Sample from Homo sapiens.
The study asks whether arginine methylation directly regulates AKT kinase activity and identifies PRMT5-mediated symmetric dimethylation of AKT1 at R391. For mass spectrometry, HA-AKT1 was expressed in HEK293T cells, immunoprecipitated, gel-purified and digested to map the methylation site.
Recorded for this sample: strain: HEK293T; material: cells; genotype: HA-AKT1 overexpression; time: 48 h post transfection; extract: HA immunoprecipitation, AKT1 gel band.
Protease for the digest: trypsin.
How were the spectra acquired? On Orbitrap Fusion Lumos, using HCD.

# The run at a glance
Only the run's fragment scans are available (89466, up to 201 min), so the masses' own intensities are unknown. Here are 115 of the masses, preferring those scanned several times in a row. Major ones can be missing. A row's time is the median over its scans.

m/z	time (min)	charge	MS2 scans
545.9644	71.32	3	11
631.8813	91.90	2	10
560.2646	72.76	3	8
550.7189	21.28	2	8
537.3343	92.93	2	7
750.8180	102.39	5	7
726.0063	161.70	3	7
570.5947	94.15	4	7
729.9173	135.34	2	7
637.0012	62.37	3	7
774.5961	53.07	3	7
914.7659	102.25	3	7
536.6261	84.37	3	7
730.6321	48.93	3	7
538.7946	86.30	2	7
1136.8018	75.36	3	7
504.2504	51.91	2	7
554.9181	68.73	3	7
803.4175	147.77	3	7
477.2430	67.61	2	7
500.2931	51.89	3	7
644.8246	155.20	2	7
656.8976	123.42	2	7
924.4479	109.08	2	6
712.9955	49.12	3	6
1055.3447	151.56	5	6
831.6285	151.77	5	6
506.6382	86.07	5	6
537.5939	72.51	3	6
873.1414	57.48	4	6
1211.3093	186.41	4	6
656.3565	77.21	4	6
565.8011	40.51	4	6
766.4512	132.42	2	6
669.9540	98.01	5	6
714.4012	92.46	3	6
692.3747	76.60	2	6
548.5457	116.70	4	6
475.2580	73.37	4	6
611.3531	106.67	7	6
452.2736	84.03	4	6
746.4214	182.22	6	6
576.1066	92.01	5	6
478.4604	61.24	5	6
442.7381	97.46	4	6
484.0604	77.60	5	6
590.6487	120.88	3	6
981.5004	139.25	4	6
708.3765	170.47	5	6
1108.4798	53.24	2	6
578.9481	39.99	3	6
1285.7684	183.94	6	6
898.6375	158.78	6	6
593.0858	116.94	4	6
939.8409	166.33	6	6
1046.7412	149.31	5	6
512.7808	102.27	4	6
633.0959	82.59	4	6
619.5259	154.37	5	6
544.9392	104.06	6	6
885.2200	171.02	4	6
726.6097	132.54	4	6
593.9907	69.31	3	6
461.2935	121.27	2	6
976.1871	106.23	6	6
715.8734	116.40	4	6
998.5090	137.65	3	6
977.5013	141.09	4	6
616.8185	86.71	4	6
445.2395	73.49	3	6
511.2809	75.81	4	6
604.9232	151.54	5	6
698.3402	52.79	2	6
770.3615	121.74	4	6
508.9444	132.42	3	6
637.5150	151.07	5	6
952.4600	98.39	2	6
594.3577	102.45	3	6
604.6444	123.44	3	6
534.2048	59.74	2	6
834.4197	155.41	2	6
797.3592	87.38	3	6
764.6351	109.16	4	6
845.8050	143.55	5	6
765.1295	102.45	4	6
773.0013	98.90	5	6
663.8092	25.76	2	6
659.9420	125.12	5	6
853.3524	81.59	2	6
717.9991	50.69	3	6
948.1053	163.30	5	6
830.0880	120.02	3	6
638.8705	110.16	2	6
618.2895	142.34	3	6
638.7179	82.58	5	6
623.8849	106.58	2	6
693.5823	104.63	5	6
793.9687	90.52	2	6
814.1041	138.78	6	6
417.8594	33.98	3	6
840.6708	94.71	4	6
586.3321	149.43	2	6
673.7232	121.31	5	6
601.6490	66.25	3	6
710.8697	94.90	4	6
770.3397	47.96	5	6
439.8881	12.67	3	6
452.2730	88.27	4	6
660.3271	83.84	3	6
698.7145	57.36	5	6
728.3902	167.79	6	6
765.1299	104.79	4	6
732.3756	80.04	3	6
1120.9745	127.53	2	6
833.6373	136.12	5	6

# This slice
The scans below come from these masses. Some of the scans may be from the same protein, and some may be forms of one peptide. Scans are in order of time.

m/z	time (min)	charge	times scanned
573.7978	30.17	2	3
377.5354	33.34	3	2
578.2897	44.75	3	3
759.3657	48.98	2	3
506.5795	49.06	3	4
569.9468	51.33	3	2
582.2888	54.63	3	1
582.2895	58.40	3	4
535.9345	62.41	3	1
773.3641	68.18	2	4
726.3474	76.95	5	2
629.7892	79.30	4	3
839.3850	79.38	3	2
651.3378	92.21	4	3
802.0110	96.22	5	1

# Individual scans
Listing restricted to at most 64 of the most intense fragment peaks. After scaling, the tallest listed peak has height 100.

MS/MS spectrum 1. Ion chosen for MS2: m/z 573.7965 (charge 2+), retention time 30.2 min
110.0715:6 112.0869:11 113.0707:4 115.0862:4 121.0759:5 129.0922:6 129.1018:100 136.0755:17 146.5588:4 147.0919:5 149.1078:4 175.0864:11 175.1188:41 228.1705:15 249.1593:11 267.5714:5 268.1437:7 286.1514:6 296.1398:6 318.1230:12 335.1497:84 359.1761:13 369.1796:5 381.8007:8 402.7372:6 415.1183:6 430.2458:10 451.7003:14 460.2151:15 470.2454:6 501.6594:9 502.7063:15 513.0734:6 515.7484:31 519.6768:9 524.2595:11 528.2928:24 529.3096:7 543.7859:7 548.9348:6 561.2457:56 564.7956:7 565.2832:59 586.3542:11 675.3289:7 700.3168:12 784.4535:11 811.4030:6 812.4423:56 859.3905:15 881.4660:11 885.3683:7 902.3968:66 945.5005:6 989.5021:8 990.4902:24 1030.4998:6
First choice: VKW(ox)RPEC(cam)R
ID confidence: high, 90%
Protein: GATOR2 complex protein WDR24 (WDR24, Q96S15)
Fragment ions: 112.0869: R-NH3 immonium, 175.1188: y1, 228.1705: b2, 318.1230: y2-NH3, 335.1497: y2, 359.1761: y5 2+, 430.2458: b3, 451.7003: y6-NH3 2+, 460.2151: y6 2+, 515.7484: y7-NH3 2+, 524.2595: y7 2+, 561.2457: y4, 564.7956: prec-H2O 2+, 565.2832: prec-NH3 2+, 700.3168: y5-NH3, 812.4423: b6, 902.3968: y6-NH3, 1030.4998: y7-NH3

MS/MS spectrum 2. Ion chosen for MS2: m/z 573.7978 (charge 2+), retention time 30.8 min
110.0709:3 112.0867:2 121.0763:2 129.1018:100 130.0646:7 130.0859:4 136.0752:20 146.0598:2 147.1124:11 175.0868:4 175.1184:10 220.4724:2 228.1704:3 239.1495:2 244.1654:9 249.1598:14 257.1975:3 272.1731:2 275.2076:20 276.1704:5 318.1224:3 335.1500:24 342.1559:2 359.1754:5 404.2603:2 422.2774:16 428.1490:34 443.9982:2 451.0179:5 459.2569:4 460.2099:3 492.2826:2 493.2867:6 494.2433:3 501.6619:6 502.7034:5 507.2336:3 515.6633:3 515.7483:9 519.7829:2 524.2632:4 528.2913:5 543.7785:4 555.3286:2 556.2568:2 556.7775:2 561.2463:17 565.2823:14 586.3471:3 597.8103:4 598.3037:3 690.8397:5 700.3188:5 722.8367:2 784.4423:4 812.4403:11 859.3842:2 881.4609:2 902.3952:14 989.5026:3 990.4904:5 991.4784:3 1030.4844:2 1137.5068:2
Same precursor as scan 1. Recurring here: that scan's b2, b6, y1, y2, y4, y5 2+, y6 2+ and y7 2+.
First choice: VKW(ox)RPEC(cam)R
ID confidence: high, 90%
Protein: GATOR2 complex protein WDR24 (WDR24, Q96S15)
Fragment ions: 112.0867: R-NH3 immonium, 175.1184: y1, 228.1704: b2, 318.1224: y2-NH3, 335.1500: y2, 359.1754: y5 2+, 460.2099: y6 2+, 515.7483: y7-NH3 2+, 524.2632: y7 2+, 561.2463: y4, 565.2823: prec-NH3 2+, 586.3471: b4, 700.3188: y5-NH3, 784.4423: a6, 812.4403: b6, 902.3952: y6-NH3, 1030.4844: y7-NH3

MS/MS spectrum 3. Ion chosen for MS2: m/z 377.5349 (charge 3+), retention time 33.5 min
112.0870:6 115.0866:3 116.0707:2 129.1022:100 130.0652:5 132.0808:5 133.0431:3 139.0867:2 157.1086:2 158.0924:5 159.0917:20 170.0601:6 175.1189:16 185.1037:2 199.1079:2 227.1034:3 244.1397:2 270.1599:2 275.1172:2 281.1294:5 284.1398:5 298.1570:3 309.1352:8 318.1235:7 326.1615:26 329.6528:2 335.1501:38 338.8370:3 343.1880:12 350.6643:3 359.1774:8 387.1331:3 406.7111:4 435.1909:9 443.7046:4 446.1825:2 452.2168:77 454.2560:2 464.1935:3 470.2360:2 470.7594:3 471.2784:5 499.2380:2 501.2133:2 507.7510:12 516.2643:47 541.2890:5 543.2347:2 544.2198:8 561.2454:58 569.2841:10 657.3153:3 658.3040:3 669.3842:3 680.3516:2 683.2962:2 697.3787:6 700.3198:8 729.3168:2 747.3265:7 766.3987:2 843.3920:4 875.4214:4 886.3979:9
Relative to scan 1, the neutral mass is about 16.00 Da lighter. Recurring here: that scan's y1, y2, y4 and y5 2+. Moved by the same mass, divided by the ion's charge: scan 1's y6 2+ to 452.2168, y7 2+ to 516.2643.
First choice: VKWRPEC(cam)R
ID confidence: very high, 99%
Protein: GATOR2 complex protein WDR24 (WDR24, Q96S15)
Fragment ions: 112.0870: R-NH3 immonium, 133.0431: C(cam) immonium, 157.1086: y1-H2O, 158.0924: y1-NH3, 159.0917: W immonium, 175.1189: y1, 199.1079: internal-PE-CO, 227.1034: internal-PE, 281.1294: y4 2+, 318.1235: y2-NH3, 335.1501: y2, 343.1880: internal-WR, 350.6643: y5-NH3 2+, 359.1774: y5 2+, 387.1331: internal-PEC(cam), 443.7046: y6-NH3 2+, 446.1825: y3-H2O, 452.2168: y6 2+, 464.1935: y3, 507.7510: y7-NH3 2+, 516.2643: y7 2+, 543.2347: y4-H2O, 544.2198: y4-NH3, 561.2454: y4, 569.2841: internal-WRPE, 700.3198: y5-NH3, 886.3979: y6-NH3

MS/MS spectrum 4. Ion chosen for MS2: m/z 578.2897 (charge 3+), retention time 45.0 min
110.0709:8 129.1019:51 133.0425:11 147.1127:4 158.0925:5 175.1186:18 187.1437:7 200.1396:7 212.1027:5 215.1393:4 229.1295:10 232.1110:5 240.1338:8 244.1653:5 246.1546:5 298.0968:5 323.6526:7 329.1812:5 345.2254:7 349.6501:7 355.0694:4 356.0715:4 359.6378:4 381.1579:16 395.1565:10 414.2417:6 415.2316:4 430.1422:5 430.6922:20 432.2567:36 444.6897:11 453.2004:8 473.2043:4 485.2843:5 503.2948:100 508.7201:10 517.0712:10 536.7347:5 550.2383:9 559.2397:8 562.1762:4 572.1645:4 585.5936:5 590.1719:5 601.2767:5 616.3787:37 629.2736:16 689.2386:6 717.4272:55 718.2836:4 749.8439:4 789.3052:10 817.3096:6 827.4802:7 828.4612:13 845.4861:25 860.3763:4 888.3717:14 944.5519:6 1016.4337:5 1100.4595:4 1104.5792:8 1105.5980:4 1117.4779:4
First choice: AKEM(diox)HC(cam)VQTIASVAR
ID confidence: high, 85%
Protein: GATOR2 complex protein WDR24 (WDR24, Q96S15)
Fragment ions: 110.0709: H immonium, 133.0425: C(cam) immonium, 158.0925: y1-NH3, 175.1186: y1, 187.1437: internal-TI-CO, 200.1396: b2, 215.1393: internal-TI, 229.1295: y2-NH3, 246.1546: y2, 298.0968: internal-HC(cam), 329.1812: b3, 345.2254: y3, 395.1565: b6 2+, 414.2417: y4-H2O, 415.2316: y4-NH3, 430.1422: internal-EM(diox)H, 432.2567: y4, 444.6897: b7 2+, 485.2843: y5-H2O, 503.2948: y5, 508.7201: b8 2+, 550.2383: b9-H2O 2+, 559.2397: b9 2+, 590.1719: internal-EM(diox)HC(cam), 601.2767: a5, 616.3787: y6, 629.2736: b5, 717.4272: y7, 789.3052: b6, 827.4802: y8-H2O, 828.4612: y8-NH3, 845.4861: y8, 860.3763: a7, 888.3717: b7, 944.5519: y9, 1016.4337: b8, 1100.4595: b9-NH3, 1104.5792: y10, 1117.4779: b9

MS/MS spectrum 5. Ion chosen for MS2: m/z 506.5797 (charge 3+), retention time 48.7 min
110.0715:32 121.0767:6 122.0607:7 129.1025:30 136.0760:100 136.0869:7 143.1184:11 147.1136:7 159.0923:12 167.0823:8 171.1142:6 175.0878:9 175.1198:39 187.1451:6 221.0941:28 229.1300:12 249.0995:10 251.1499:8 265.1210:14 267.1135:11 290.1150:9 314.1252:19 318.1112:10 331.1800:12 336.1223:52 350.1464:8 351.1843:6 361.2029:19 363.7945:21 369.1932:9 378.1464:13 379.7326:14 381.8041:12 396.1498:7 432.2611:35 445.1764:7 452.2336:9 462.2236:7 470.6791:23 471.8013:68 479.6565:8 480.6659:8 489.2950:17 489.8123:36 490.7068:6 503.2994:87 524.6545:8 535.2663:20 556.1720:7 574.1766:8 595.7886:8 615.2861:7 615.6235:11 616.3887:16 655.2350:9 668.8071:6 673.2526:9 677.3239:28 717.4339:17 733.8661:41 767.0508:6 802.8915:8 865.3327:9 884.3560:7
Compared with scan 4, the neutral mass is about 215.13 Da lighter. The peaks in common include scan 4's y1, y4, y5, y6 and y7. Shifted by that mass: that scan's b6 to 574.1766 (b4 here), b7 to 673.2526 (b5 here).
First choice: EM(ox)HC(cam)VQTIASVAR
ID confidence: very high, 98%
Protein: GATOR2 complex protein WDR24 (WDR24, Q96S15)
Fragment ions: 110.0715: H immonium, 175.1198: y1, 229.1300: y2-NH3, 432.2611: y4, 503.2994: y5, 556.1720: b4-H2O, 574.1766: b4, 616.3887: y6, 655.2350: b5-H2O, 673.2526: b5, 717.4339: y7, 884.3560: b7-H2O

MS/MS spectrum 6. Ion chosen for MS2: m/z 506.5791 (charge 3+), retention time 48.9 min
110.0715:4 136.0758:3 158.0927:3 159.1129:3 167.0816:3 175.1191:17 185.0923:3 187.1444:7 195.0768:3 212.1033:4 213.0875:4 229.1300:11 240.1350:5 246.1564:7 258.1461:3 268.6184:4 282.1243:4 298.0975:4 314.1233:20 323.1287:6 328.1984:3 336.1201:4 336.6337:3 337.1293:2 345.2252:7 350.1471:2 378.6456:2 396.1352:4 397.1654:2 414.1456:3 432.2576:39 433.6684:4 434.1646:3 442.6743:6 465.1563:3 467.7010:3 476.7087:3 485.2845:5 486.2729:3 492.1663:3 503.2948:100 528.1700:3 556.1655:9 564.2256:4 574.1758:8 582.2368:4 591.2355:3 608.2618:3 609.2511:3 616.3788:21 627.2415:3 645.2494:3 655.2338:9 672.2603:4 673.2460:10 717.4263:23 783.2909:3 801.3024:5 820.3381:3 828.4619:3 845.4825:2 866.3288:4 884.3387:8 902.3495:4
The same precursor as scan 5 and at about the same time. The peaks in common include scan 5's b4, b5, y1, y4, y5, y6 and y7.
First choice: EM(ox)HC(cam)VQTIASVAR
ID confidence: very high, 99%
Protein: GATOR2 complex protein WDR24 (WDR24, Q96S15)
Fragment ions: 110.0715: H immonium, 158.0927: y1-NH3, 175.1191: y1, 213.0875: b2-CH4SO, 229.1300: y2-NH3, 240.1350: internal-ASV-H2O, 246.1564: y2, 258.1461: internal-ASV, 298.0975: internal-HC(cam), 328.1984: y3-NH3, 337.1293: b5 2+, 345.2252: y3, 350.1471: b3-CH4SO, 396.1352: b3-H2O, 397.1654: internal-HC(cam)V, 414.1456: b3, 432.2576: y4, 442.6743: b7-H2O 2+, 485.2845: y5-H2O, 486.2729: y5-NH3, 503.2948: y5, 556.1655: b4-H2O, 574.1758: b4, 616.3788: y6, 645.2494: a5, 655.2338: b5-H2O, 673.2460: b5, 717.4263: y7, 783.2909: b6-H2O, 801.3024: b6, 828.4619: y8-NH3, 845.4825: y8, 884.3387: b7-H2O, 902.3495: b7

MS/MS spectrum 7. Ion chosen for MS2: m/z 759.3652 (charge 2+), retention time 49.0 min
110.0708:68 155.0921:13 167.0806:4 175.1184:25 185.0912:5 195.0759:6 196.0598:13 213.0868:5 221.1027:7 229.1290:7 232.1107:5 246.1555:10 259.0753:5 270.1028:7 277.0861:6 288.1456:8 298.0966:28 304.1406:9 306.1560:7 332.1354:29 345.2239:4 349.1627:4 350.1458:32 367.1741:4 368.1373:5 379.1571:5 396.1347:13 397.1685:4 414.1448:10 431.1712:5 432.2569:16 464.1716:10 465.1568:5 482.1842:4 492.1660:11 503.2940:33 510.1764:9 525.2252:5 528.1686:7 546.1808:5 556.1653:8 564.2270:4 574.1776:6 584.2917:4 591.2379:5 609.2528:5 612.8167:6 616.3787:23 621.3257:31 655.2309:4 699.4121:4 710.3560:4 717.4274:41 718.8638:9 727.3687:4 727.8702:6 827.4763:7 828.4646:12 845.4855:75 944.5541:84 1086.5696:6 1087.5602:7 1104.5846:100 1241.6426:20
The same neutral mass as scan 6, in a different charge state and at about the same time. The peaks in common include scan 6's y1, y2, y3, y4, y5, y6, y7 and y8.
First choice: EM(ox)HC(cam)VQTIASVAR
ID confidence: very high, 99%
Protein: GATOR2 complex protein WDR24 (WDR24, Q96S15)
Fragment ions: 110.0708: H immonium, 175.1184: y1, 213.0868: b2-CH4SO, 229.1290: y2-NH3, 246.1555: y2, 259.0753: b2-H2O, 270.1028: internal-HC(cam)-CO, 277.0861: b2, 298.0966: internal-HC(cam), 345.2239: y3, 350.1458: b3-CH4SO, 396.1347: b3-H2O, 397.1685: internal-HC(cam)V, 414.1448: b3, 432.2569: y4, 503.2940: y5, 510.1764: b4-CH4SO, 525.2252: internal-HC(cam)VQ, 546.1808: a4, 556.1653: b4-H2O, 574.1776: b4, 612.8167: y11-NH3 2+, 616.3787: y6, 621.3257: y11 2+, 655.2309: b5-H2O, 699.4121: y7-H2O, 717.4274: y7, 727.3687: prec-CH4SO 2+, 727.8702: prec-CH4SO 2+ M+1, 827.4763: y8-H2O, 828.4646: y8-NH3, 845.4855: y8, 944.5541: y9, 1086.5696: y10-H2O, 1087.5602: y10-NH3, 1104.5846: y10, 1241.6426: y11

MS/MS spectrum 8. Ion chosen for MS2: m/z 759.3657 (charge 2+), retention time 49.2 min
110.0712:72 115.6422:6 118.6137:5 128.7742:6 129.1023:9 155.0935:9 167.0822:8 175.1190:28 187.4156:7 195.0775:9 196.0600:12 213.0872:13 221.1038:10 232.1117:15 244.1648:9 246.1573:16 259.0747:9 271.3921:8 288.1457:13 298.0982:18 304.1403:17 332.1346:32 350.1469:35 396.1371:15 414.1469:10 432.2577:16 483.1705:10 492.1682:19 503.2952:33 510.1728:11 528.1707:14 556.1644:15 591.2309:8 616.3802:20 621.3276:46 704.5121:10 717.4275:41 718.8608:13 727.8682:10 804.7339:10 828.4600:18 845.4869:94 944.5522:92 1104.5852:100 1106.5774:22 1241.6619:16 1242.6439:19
Same neutral mass as scan 5, in a different charge state. The peaks in common include scan 5's y1, y4, y5, y6 and y7.
First choice: EM(ox)HC(cam)VQTIASVAR
ID confidence: very high, 99%
Protein: GATOR2 complex protein WDR24 (WDR24, Q96S15)
Fragment ions: 110.0712: H immonium, 175.1190: y1, 213.0872: b2-CH4SO, 246.1573: y2, 259.0747: b2-H2O, 298.0982: internal-HC(cam), 350.1469: b3-CH4SO, 396.1371: b3-H2O, 414.1469: b3, 432.2577: y4, 503.2952: y5, 556.1644: b4-H2O, 616.3802: y6, 621.3276: y11 2+, 717.4275: y7, 828.4600: y8-NH3, 845.4869: y8, 944.5522: y9, 1104.5852: y10

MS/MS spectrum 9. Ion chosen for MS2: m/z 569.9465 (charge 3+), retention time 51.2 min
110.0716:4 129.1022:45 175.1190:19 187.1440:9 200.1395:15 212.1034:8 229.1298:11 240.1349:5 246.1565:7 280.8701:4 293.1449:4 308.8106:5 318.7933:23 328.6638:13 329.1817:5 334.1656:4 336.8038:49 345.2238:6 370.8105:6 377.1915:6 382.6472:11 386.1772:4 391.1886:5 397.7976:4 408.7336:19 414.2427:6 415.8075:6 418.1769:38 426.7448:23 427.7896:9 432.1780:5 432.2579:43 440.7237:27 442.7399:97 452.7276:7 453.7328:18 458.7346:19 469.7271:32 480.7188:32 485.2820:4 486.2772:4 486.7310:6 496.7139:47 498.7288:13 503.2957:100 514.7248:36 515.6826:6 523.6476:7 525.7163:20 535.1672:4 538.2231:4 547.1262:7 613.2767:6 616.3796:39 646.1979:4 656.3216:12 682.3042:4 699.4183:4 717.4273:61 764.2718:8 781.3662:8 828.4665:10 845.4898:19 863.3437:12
Compared with scan 5, the neutral mass is about 190.10 Da heavier. Shared peaks include scan 5's y1, y4, y5, y6 and y7. Moved by the same mass: scan 5's b4 to 764.2718 (b6 here), b5 to 863.3437 (b7 here).
First choice: AKEM(ox)HC(triox)VQTIASVAR
ID confidence: high, 85%
Protein: GATOR2 complex protein WDR24 (WDR24, Q96S15)
Fragment ions: 110.0716: H immonium, 175.1190: y1, 200.1395: b2, 229.1298: y2-NH3, 246.1565: y2, 329.1817: b3, 345.2238: y3, 414.2427: y4-H2O, 432.1780: b7 2+, 432.2579: y4, 485.2820: y5-H2O, 503.2957: y5, 535.1672: internal-M(ox)HC(triox)V, 613.2767: b5, 616.3796: y6, 682.3042: b12 2+, 699.4183: y7-H2O, 717.4273: y7, 764.2718: b6, 828.4665: y8-NH3, 845.4898: y8, 863.3437: b7

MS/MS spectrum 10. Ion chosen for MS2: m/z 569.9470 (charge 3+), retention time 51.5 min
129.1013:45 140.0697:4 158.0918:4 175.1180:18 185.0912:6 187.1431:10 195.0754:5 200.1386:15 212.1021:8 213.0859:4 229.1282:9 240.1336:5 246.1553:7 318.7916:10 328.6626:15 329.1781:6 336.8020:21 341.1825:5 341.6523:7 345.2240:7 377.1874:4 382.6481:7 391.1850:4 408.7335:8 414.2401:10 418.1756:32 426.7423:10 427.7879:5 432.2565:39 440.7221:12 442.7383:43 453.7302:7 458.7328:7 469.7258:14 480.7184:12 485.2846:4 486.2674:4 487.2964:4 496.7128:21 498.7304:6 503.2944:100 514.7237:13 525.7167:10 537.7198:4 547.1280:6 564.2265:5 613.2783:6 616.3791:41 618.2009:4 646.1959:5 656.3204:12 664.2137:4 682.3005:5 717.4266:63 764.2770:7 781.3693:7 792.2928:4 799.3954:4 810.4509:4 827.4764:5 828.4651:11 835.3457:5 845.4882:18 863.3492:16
Same precursor as scan 9 and at about the same time. Shared peaks include scan 9's y1, y2, y3, y4, y5, y6, y7 and y8.
First choice: AKEM(ox)HC(triox)VQTIASVAR
ID confidence: high, 85%
Protein: GATOR2 complex protein WDR24 (WDR24, Q96S15)
Fragment ions: 158.0918: y1-NH3, 175.1180: y1, 200.1386: b2, 229.1282: y2-NH3, 246.1553: y2, 329.1781: b3, 345.2240: y3, 414.2401: y4-H2O, 432.2565: y4, 485.2846: y5-H2O, 486.2674: y5-NH3, 503.2944: y5, 537.7198: b9-H2O 2+, 613.2783: b5, 616.3791: y6, 682.3005: b12 2+, 717.4266: y7, 764.2770: b6, 827.4764: y8-H2O, 828.4651: y8-NH3, 835.3457: a7, 845.4882: y8, 863.3492: b7

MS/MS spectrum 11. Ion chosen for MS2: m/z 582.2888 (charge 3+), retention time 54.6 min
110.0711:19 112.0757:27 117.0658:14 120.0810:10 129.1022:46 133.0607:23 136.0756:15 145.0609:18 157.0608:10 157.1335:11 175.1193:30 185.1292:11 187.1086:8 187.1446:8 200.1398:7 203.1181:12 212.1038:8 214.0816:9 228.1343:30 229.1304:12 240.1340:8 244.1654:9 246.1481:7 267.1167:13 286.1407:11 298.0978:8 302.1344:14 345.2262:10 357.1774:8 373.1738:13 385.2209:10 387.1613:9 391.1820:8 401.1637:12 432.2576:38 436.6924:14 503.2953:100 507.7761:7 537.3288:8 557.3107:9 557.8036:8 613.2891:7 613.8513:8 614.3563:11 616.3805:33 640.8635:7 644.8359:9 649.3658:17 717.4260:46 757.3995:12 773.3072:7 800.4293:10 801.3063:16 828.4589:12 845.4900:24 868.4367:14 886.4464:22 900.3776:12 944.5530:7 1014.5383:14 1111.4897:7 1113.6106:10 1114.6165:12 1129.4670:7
First choice: (fo)-AKEM(ox)HC(cam)VQTIASVAR
ID confidence: low, 45%
Could also be: AK(fo)EM(ox)HC(cam)VQTIASVAR [low, 40%]
Too few site-determining ions to place the modification firmly.
Protein: GATOR2 complex protein WDR24 (WDR24, Q96S15)
Fragment ions for the leading candidate: 110.0711: H immonium, 157.1335: internal-IA-CO, 175.1193: y1, 185.1292: internal-IA, 187.1086: internal-SV, 200.1398: a2, 228.1343: b2, 229.1304: y2-NH3, 298.0978: internal-HC(cam), 345.2262: y3, 357.1774: b3, 432.2576: y4, 503.2953: y5, 616.3805: y6, 717.4260: y7, 773.3072: a6, 801.3063: b6, 828.4589: y8-NH3, 845.4900: y8, 900.3776: b7, 944.5530: y9, 1129.4670: b9

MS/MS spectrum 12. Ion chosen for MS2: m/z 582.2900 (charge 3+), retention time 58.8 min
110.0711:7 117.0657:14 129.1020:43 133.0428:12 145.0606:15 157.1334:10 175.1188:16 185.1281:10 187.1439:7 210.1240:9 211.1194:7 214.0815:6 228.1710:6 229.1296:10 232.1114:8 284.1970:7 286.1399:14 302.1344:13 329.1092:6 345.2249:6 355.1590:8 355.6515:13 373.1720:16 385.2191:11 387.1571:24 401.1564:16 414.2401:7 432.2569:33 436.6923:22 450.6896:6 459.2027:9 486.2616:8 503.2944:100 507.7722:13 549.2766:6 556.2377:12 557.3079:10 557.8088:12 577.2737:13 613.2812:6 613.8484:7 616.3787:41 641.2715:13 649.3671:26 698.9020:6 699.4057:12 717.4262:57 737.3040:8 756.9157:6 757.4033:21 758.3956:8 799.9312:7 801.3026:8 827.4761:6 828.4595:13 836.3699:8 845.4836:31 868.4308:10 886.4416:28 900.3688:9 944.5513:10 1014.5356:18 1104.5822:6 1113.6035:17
Compared with scan 10, the neutral mass is about 37.03 Da heavier. The peaks in common include that scan's y1, y3, y4, y5, y6, y7 and y8. Moved by the same mass: that scan's b6 to 801.3026, b7 to 900.3688.
First choice: (fo)-AKEM(ox)HC(cam)VQTIASVAR
ID confidence: moderate, 65%
Could also be: AK(fo)EM(ox)HC(cam)VQTIASVAR [very low, 20%]
Too few site-determining ions to place the modification firmly.
Protein: GATOR2 complex protein WDR24 (WDR24, Q96S15)
Fragment ions for the leading candidate: 110.0711: H immonium, 133.0428: C(cam) immonium, 157.1334: internal-IA-CO, 175.1188: y1, 185.1281: internal-IA, 210.1240: b2-H2O, 229.1296: y2-NH3, 345.2249: y3, 401.1564: b6 2+, 432.2569: y4, 450.6896: b7 2+, 503.2944: y5, 549.2766: y14 3+, 556.2377: b9-H2O 2+, 577.2737: b5-CH4SO, 613.2812: a5, 616.3787: y6, 641.2715: b5, 717.4262: y7, 737.3040: b6-CH4SO, 801.3026: b6, 827.4761: y8-H2O, 828.4595: y8-NH3, 836.3699: b7-CH4SO, 845.4836: y8, 900.3688: b7, 944.5513: y9, 1104.5822: y10

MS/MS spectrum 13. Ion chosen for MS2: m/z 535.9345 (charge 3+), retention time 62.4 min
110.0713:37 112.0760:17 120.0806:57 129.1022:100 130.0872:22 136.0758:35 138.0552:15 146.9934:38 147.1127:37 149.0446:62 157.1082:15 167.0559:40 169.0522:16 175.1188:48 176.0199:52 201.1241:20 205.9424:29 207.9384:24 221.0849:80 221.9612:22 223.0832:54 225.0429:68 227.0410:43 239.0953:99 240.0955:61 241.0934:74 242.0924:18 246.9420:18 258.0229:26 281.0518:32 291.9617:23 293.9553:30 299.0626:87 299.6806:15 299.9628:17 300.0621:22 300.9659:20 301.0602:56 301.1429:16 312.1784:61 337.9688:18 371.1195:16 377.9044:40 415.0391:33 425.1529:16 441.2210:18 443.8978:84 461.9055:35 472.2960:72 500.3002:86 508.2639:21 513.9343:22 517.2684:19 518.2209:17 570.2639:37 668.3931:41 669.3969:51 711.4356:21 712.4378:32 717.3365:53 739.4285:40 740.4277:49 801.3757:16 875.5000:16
First choice: RPFVPAAM(ox)FEEHR selected as M+3
ID confidence: high, 90%
Protein: GATOR2 complex protein WDR24 (WDR24, Q96S15)
Fragment ions: 110.0713: H immonium, 120.0806: F immonium, 157.1082: y1-H2O, 175.1188: y1, 312.1784: y2, 441.2210: y3, 500.3002: b4, 508.2639: b9-H2O 2+, 517.2684: b9 2+, 570.2639: y4, 668.3931: b6, 669.3969: b6 M+1, 711.4356: a7, 712.4378: a7 M+1, 717.3365: y5, 739.4285: b7, 740.4277: b7 M+1

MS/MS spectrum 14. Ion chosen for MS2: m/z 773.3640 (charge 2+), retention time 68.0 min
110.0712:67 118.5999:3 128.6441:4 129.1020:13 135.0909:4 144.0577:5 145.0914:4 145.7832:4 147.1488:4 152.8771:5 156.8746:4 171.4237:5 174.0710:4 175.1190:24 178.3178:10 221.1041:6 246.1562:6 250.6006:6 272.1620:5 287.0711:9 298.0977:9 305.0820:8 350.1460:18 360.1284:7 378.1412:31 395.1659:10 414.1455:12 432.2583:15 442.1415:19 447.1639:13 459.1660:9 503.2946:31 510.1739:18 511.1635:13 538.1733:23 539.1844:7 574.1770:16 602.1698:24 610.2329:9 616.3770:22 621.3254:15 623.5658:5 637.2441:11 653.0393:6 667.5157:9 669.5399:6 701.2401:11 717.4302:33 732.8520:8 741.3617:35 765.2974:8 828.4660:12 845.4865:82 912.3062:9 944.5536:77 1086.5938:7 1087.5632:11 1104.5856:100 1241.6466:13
Relative to scan 5, this peptide measures about 28.00 Da heavier. The peaks in common include scan 5's y1, y4, y5, y6 and y7. Shifted by that mass: scan 5's b4 to 602.1698, b5 to 701.2401.
First choice: (fo)-EM(ox)HC(cam)VQTIASVAR
ID confidence: high, 85%
Protein: GATOR2 complex protein WDR24 (WDR24, Q96S15)
Fragment ions: 110.0712: H immonium, 175.1190: y1, 246.1562: y2, 272.1620: internal-IAS, 287.0711: b2-H2O, 298.0977: internal-HC(cam), 305.0820: b2, 378.1412: b3-CH4SO, 414.1455: a3, 432.2583: y4, 442.1415: b3, 503.2946: y5, 538.1733: b4-CH4SO, 574.1770: a4, 602.1698: b4, 616.3770: y6, 621.3254: y11 2+, 637.2441: b5-CH4SO, 701.2401: b5, 717.4302: y7, 741.3617: prec-CH4SO 2+, 765.2974: b6-CH4SO, 828.4660: y8-NH3, 845.4865: y8, 944.5536: y9, 1087.5632: y10-NH3, 1104.5856: y10, 1241.6466: y11

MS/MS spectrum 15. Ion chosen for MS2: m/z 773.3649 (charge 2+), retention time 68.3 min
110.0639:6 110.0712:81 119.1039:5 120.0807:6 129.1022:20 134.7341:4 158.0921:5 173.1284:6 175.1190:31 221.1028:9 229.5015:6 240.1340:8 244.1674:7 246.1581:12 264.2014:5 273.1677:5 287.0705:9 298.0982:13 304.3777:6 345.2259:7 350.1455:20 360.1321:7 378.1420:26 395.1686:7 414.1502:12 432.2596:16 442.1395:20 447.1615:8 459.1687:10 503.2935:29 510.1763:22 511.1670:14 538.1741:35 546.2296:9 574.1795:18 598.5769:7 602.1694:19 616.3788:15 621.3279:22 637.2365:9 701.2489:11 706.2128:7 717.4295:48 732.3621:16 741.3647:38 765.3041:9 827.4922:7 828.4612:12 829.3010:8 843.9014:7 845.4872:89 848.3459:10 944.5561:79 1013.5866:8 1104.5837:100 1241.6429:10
Same precursor as scan 14 and at about the same time. Recurring here: scan 14's y5, y6, y7, y8, y9, y10, y11 and y11 2+.
First choice: (fo)-EM(ox)HC(cam)VQTIASVAR
ID confidence: high, 85%
Protein: GATOR2 complex protein WDR24 (WDR24, Q96S15)
Fragment ions: 110.0712: H immonium, 158.0921: y1-NH3, 175.1190: y1, 246.1581: y2, 287.0705: b2-H2O, 298.0982: internal-HC(cam), 345.2259: y3, 378.1420: b3-CH4SO, 414.1502: a3, 432.2596: y4, 442.1395: b3, 503.2935: y5, 538.1741: b4-CH4SO, 574.1795: a4, 602.1694: b4, 616.3788: y6, 621.3279: y11 2+, 701.2489: b5, 717.4295: y7, 741.3647: prec-CH4SO 2+, 765.3041: b6-CH4SO, 828.4612: y8-NH3, 829.3010: b6, 845.4872: y8, 944.5561: y9, 1104.5837: y10, 1241.6429: y11

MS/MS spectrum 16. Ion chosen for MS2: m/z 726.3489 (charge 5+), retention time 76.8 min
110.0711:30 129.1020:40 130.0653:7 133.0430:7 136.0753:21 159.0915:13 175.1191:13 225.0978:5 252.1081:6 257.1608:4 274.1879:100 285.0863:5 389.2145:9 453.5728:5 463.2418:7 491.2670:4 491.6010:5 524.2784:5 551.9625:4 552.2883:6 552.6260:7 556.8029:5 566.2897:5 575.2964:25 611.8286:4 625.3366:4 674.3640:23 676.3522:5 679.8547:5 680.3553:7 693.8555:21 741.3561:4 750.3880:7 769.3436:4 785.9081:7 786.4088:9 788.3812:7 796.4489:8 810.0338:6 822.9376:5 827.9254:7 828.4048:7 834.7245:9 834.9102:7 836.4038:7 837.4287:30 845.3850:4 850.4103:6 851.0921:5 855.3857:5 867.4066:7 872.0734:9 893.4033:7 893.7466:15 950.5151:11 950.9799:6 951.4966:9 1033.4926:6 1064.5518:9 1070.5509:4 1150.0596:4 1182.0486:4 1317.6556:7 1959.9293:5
First choice: VKWRPEC(cam)RHHLATC(cam)SM(ox)M(ox)VDHNIYVWDVR
ID confidence: very high, 98%
Protein: GATOR2 complex protein WDR24 (WDR24, Q96S15)
Fragment ions: 110.0711: H immonium, 133.0430: C(cam) immonium, 136.0753: Y immonium, 159.0915: W immonium, 175.1191: y1, 252.1081: internal-HN, 257.1608: y2-NH3, 274.1879: y2, 389.2145: y3, 524.2784: b12 3+, 556.8029: b8 2+, 575.2964: y4, 674.3640: y5, 693.8555: b10 2+, 750.3880: b11 2+, 785.9081: b12 2+, 786.4088: b12 2+ M+1, 796.4489: b6, 827.9254: b13-NH3 2+, 837.4287: y6, 855.3857: y13 2+, 893.4033: b21 3+, 950.5151: y7, 950.9799: b15-H2O 2+, 1033.4926: b16 2+, 1064.5518: y8

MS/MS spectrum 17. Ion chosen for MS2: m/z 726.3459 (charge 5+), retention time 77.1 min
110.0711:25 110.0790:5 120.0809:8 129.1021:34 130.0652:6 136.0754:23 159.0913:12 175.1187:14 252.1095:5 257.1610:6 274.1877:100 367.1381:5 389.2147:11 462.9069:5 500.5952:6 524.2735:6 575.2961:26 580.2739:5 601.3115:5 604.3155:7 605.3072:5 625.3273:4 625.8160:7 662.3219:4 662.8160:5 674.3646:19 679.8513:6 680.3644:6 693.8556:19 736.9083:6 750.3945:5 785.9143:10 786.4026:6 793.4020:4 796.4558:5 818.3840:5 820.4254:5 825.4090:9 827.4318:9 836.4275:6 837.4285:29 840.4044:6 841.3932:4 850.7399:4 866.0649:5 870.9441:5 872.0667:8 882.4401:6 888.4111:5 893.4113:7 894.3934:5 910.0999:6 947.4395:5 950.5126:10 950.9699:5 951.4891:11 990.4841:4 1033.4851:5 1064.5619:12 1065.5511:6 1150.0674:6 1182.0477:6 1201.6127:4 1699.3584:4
The same precursor as scan 16 and at about the same time. The peaks in common include scan 16's y1, y2, y3, y4, y5, y6, y7 and y8.
First choice: VKWRPEC(cam)RHHLATC(cam)SM(ox)M(ox)VDHNIYVWDVR
ID confidence: very high, 98%
Protein: GATOR2 complex protein WDR24 (WDR24, Q96S15)
Fragment ions: 110.0711: H immonium, 136.0754: Y immonium, 159.0913: W immonium, 175.1187: y1, 252.1095: internal-HN, 257.1610: y2-NH3, 274.1877: y2, 367.1381: internal-DHN, 389.2147: y3, 462.9069: b10 3+, 500.5952: b11 3+, 524.2735: b12 3+, 575.2961: y4, 601.3115: y9 2+, 625.3273: b9 2+, 674.3646: y5, 693.8556: b10 2+, 750.3945: b11 2+, 785.9143: b12 2+, 796.4558: b6, 827.4318: b13-H2O 2+, 836.4275: b13 2+, 837.4285: y6, 893.4113: b21 3+, 950.5126: y7, 950.9699: b15-H2O 2+, 1033.4851: b16 2+, 1064.5619: y8, 1201.6127: y9

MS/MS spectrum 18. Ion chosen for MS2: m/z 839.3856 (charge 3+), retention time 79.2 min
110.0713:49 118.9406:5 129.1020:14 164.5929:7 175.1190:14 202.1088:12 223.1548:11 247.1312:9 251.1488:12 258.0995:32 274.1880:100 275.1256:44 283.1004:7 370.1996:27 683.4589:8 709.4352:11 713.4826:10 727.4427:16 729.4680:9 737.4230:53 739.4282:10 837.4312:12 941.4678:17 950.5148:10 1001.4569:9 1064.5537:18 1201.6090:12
Relative to scan 17, this peptide measures about 1111.56 Da lighter. The peaks in common include that scan's y1, y2, y6, y7, y8 and y9.
First choice: HHLATC(cam)SM(ox)M(ox)VDHNIYVWDVR
ID confidence: high, 90%
Protein: GATOR2 complex protein WDR24 (WDR24, Q96S15)
Fragment ions: 110.0713: H immonium, 175.1190: y1, 223.1548: internal-HL-CO, 247.1312: a2, 251.1488: internal-HL, 274.1880: y2, 275.1256: b2, 370.1996: b3-H2O, 837.4312: y6, 950.5148: y7, 1064.5537: y8, 1201.6090: y9

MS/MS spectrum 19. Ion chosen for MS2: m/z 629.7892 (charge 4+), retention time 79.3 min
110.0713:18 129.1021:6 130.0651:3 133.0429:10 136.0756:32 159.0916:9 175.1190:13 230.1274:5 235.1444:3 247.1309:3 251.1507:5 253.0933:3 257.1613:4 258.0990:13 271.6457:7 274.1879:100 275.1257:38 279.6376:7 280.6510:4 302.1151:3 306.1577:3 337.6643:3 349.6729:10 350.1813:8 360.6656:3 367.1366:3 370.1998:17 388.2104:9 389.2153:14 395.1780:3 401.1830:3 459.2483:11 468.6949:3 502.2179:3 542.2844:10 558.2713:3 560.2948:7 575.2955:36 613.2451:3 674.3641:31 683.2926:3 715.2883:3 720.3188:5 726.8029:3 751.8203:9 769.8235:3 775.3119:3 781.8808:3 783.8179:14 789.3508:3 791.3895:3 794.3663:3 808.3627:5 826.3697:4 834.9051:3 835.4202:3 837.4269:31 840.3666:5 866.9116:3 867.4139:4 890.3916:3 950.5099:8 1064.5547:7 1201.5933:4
The same neutral mass as scan 18, at another charge and at about the same time. The peaks in common include scan 18's b2, y1, y2, y6, y7 and y8.
First choice: HHLATC(cam)SM(ox)M(ox)VDHNIYVWDVR
ID confidence: very high, 99%
Protein: GATOR2 complex protein WDR24 (WDR24, Q96S15)
Fragment ions: 110.0713: H immonium, 133.0429: C(cam) immonium, 136.0756: Y immonium, 159.0916: W immonium, 175.1190: y1, 230.1274: b4 2+, 247.1309: a2, 251.1507: internal-HL, 253.0933: internal-DH, 257.1613: y2-NH3, 271.6457: b5-H2O 2+, 274.1879: y2, 275.1257: b2, 279.6376: y4-NH3 2+, 280.6510: b5 2+, 302.1151: internal-WD, 360.6656: b6 2+, 367.1366: internal-DHN, 370.1998: b3-H2O, 388.2104: b3, 389.2153: y3, 395.1780: b7-H2O 2+, 401.1830: internal-VWD, 459.2483: b4, 468.6949: b8-H2O 2+, 542.2844: b5-H2O, 558.2713: y4-NH3, 560.2948: b5, 575.2955: y4, 674.3641: y5, 726.8029: b12 2+, 775.3119: b13-NH3 2+, 781.8808: y12 2+, 783.8179: b13 2+, 789.3508: b7-H2O, 837.4269: y6, 840.3666: b14 2+, 890.3916: y14-NH3 2+, 950.5099: y7, 1064.5547: y8

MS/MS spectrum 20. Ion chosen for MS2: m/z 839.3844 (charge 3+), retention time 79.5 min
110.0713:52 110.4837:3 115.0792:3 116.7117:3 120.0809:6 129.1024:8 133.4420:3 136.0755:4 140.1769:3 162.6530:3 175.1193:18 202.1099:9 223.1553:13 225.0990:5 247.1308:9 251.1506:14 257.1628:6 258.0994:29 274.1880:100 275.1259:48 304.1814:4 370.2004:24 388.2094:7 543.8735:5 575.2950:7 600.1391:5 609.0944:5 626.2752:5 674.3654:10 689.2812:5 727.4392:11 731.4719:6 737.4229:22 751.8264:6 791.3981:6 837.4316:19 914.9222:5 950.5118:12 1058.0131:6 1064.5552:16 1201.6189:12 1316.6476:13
Same precursor as scan 18 and at about the same time. The peaks in common include scan 18's b2, y1, y2, y6, y7, y8 and y9.
First choice: HHLATC(cam)SM(ox)M(ox)VDHNIYVWDVR
ID confidence: very high, 99%
Protein: GATOR2 complex protein WDR24 (WDR24, Q96S15)
Fragment ions: 110.0713: H immonium, 136.0755: Y immonium, 175.1193: y1, 223.1553: internal-HL-CO, 247.1308: a2, 251.1506: internal-HL, 257.1628: y2-NH3, 274.1880: y2, 275.1259: b2, 370.2004: b3-H2O, 388.2094: b3, 575.2950: y4, 674.3654: y5, 837.4316: y6, 950.5118: y7, 1064.5552: y8, 1201.6189: y9, 1316.6476: y10

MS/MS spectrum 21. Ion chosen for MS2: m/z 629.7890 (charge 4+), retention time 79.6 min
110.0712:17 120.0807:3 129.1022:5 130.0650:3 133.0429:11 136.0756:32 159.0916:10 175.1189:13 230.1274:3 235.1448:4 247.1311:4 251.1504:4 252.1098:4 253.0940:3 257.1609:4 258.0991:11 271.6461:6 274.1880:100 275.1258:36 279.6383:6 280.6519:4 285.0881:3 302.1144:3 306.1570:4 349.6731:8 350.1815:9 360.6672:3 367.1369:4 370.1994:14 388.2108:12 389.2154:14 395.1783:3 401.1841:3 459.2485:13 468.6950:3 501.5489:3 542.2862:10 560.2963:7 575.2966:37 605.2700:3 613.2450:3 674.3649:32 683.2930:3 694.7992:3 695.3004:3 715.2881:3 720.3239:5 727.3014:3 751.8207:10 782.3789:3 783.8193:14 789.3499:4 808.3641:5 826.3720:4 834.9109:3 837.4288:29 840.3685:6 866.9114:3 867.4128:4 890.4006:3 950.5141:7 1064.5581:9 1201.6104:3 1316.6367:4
The same precursor as scan 19 and at about the same time. Shared peaks include scan 19's y1, y2, y3, y4, y5, y6, y7 and y8.
First choice: HHLATC(cam)SM(ox)M(ox)VDHNIYVWDVR
ID confidence: very high, 99%
Protein: GATOR2 complex protein WDR24 (WDR24, Q96S15)
Fragment ions: 110.0712: H immonium, 133.0429: C(cam) immonium, 136.0756: Y immonium, 159.0916: W immonium, 175.1189: y1, 230.1274: b4 2+, 247.1311: a2, 251.1504: internal-HL, 252.1098: internal-HN, 253.0940: internal-DH, 257.1609: y2-NH3, 271.6461: b5-H2O 2+, 274.1880: y2, 275.1258: b2, 279.6383: y4-NH3 2+, 280.6519: b5 2+, 302.1144: internal-WD, 360.6672: b6 2+, 367.1369: internal-DHN, 370.1994: b3-H2O, 388.2108: b3, 389.2154: y3, 395.1783: b7-H2O 2+, 401.1841: internal-VWD, 459.2485: b4, 468.6950: b8-H2O 2+, 542.2862: b5-H2O, 560.2963: b5, 575.2966: y4, 674.3649: y5, 720.3239: b6, 783.8193: b13 2+, 789.3499: b7-H2O, 837.4288: y6, 840.3685: b14 2+, 890.4006: y14-NH3 2+, 950.5141: y7, 1064.5581: y8, 1201.6104: y9, 1316.6367: y10

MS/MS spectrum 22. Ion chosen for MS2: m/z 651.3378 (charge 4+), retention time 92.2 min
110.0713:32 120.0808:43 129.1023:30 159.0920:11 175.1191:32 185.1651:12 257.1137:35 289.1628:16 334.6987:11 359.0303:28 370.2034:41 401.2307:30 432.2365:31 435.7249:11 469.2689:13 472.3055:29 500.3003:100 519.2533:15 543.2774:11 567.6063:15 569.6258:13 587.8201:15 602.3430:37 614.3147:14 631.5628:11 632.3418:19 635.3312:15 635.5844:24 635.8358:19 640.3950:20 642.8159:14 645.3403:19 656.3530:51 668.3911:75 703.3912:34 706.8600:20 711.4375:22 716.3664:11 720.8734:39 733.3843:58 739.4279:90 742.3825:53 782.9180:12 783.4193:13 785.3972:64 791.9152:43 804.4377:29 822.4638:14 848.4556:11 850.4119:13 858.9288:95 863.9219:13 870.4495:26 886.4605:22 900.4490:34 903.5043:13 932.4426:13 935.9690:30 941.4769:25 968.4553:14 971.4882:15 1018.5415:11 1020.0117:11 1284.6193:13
First choice: RPFVPAAM(ox)FEEHRDVTTGIAWR
ID confidence: high, 90%
Protein: GATOR2 complex protein WDR24 (WDR24, Q96S15)
Fragment ions: 110.0713: H immonium, 120.0808: F immonium, 159.0920: W immonium, 175.1191: y1, 334.6987: b6 2+, 401.2307: b3, 432.2365: y3, 472.3055: a4, 500.3003: b4, 587.8201: y10 2+, 602.3430: y5, 635.3312: prec-CH4SO 4+, 635.5844: prec-CH4SO 4+ M+1, 635.8358: prec-CH4SO 4+ M+2, 640.3950: a6, 656.3530: y11 2+, 668.3911: b6, 703.3912: y6, 711.4375: a7, 720.8734: y12 2+, 739.4279: b7, 785.3972: y13 2+, 804.4377: y7, 822.4638: b8-CH4SO, 850.4119: b14 2+, 858.9288: y14 2+, 886.4605: b8, 900.4490: y15-CH4SO 2+, 903.5043: y8, 932.4426: y15 2+, 1018.5415: y9

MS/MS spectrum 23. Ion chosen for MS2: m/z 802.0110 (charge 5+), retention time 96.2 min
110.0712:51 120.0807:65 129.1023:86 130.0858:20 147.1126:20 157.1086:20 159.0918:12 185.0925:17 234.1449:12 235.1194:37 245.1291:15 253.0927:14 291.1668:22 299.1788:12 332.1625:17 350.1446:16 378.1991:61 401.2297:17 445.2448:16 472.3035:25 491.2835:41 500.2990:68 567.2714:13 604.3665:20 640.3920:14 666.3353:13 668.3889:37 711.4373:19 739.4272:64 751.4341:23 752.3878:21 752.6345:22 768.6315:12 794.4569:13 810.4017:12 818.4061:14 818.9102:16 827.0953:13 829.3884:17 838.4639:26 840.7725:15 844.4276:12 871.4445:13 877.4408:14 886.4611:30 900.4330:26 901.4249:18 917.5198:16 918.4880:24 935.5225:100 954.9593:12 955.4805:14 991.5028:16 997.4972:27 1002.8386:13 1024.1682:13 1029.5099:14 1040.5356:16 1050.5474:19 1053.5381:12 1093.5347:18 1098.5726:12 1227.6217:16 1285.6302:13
First choice: RPFVPAAM(ox)FEEHRDVTTGIAWRHPHDPSFLLSGSK selected as M+1
ID confidence: very high, 98%
Protein: GATOR2 complex protein WDR24 (WDR24, Q96S15)
Fragment ions: 110.0712: H immonium, 120.0807: F immonium, 129.1023: y1-H2O, 130.0858: y1-NH3, 147.1126: y1, 159.0918: W immonium, 185.0925: internal-PS, 234.1449: y2, 235.1194: internal-HP, 245.1291: internal-PF, 253.0927: internal-HD, 291.1668: y3, 299.1788: b5 2+, 332.1625: internal-PSF, 350.1446: internal-PHD, 378.1991: y4, 401.2297: b3, 445.2448: internal-PSFL, 472.3035: a4, 491.2835: y5, 500.2990: b4, 567.2714: b14 3+, 604.3665: y6, 640.3920: a6, 668.3889: b6, 739.4272: b7, 751.4341: y7, 838.4639: y8, 886.4611: b8, 917.5198: y9-H2O, 918.4880: y9-NH3, 935.5225: y9, 991.5028: y26 3+, 1024.1682: b26 3+, 1050.5474: y10, 1053.5381: y19 2+, 1098.5726: b10-CH4SO, 1227.6217: b11-CH4SO

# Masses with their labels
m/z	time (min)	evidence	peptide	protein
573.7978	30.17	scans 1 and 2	VKW(ox)RPEC(cam)R	WDR24
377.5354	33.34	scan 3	VKWRPEC(cam)R	WDR24
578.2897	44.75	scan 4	AKEM(diox)HC(cam)VQTIASVAR	WDR24
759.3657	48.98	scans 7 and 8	EM(ox)HC(cam)VQTIASVAR	WDR24
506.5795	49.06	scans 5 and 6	EM(ox)HC(cam)VQTIASVAR	WDR24
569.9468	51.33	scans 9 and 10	AKEM(ox)HC(triox)VQTIASVAR	WDR24
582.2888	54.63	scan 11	(fo)-AKEM(ox)HC(cam)VQTIASVAR (site uncertain)	WDR24
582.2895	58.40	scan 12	(fo)-AKEM(ox)HC(cam)VQTIASVAR (site uncertain)	WDR24
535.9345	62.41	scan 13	RPFVPAAM(ox)FEEHR selected as M+3	WDR24
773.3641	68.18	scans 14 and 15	(fo)-EM(ox)HC(cam)VQTIASVAR	WDR24
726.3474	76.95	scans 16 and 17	VKWRPEC(cam)RHHLATC(cam)SM(ox)M(ox)VDHNIYVWDVR	WDR24
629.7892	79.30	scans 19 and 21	HHLATC(cam)SM(ox)M(ox)VDHNIYVWDVR	WDR24
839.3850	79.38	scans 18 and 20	HHLATC(cam)SM(ox)M(ox)VDHNIYVWDVR	WDR24
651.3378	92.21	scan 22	RPFVPAAM(ox)FEEHRDVTTGIAWR	WDR24
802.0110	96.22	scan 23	RPFVPAAM(ox)FEEHRDVTTGIAWRHPHDPSFLLSGSK selected as M+1	WDR24

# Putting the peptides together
- Scans 1, 2, 3, 4, 5, 6, 7, 8, 9, 10, 11, 12, 13, 14, 15, 16, 17, 18, 19, 20, 21, 22 and 23: 8 peptides of GATOR2 complex protein WDR24 (WDR24, Q96S15). These scans cover residues 242-319 of its 790 residues.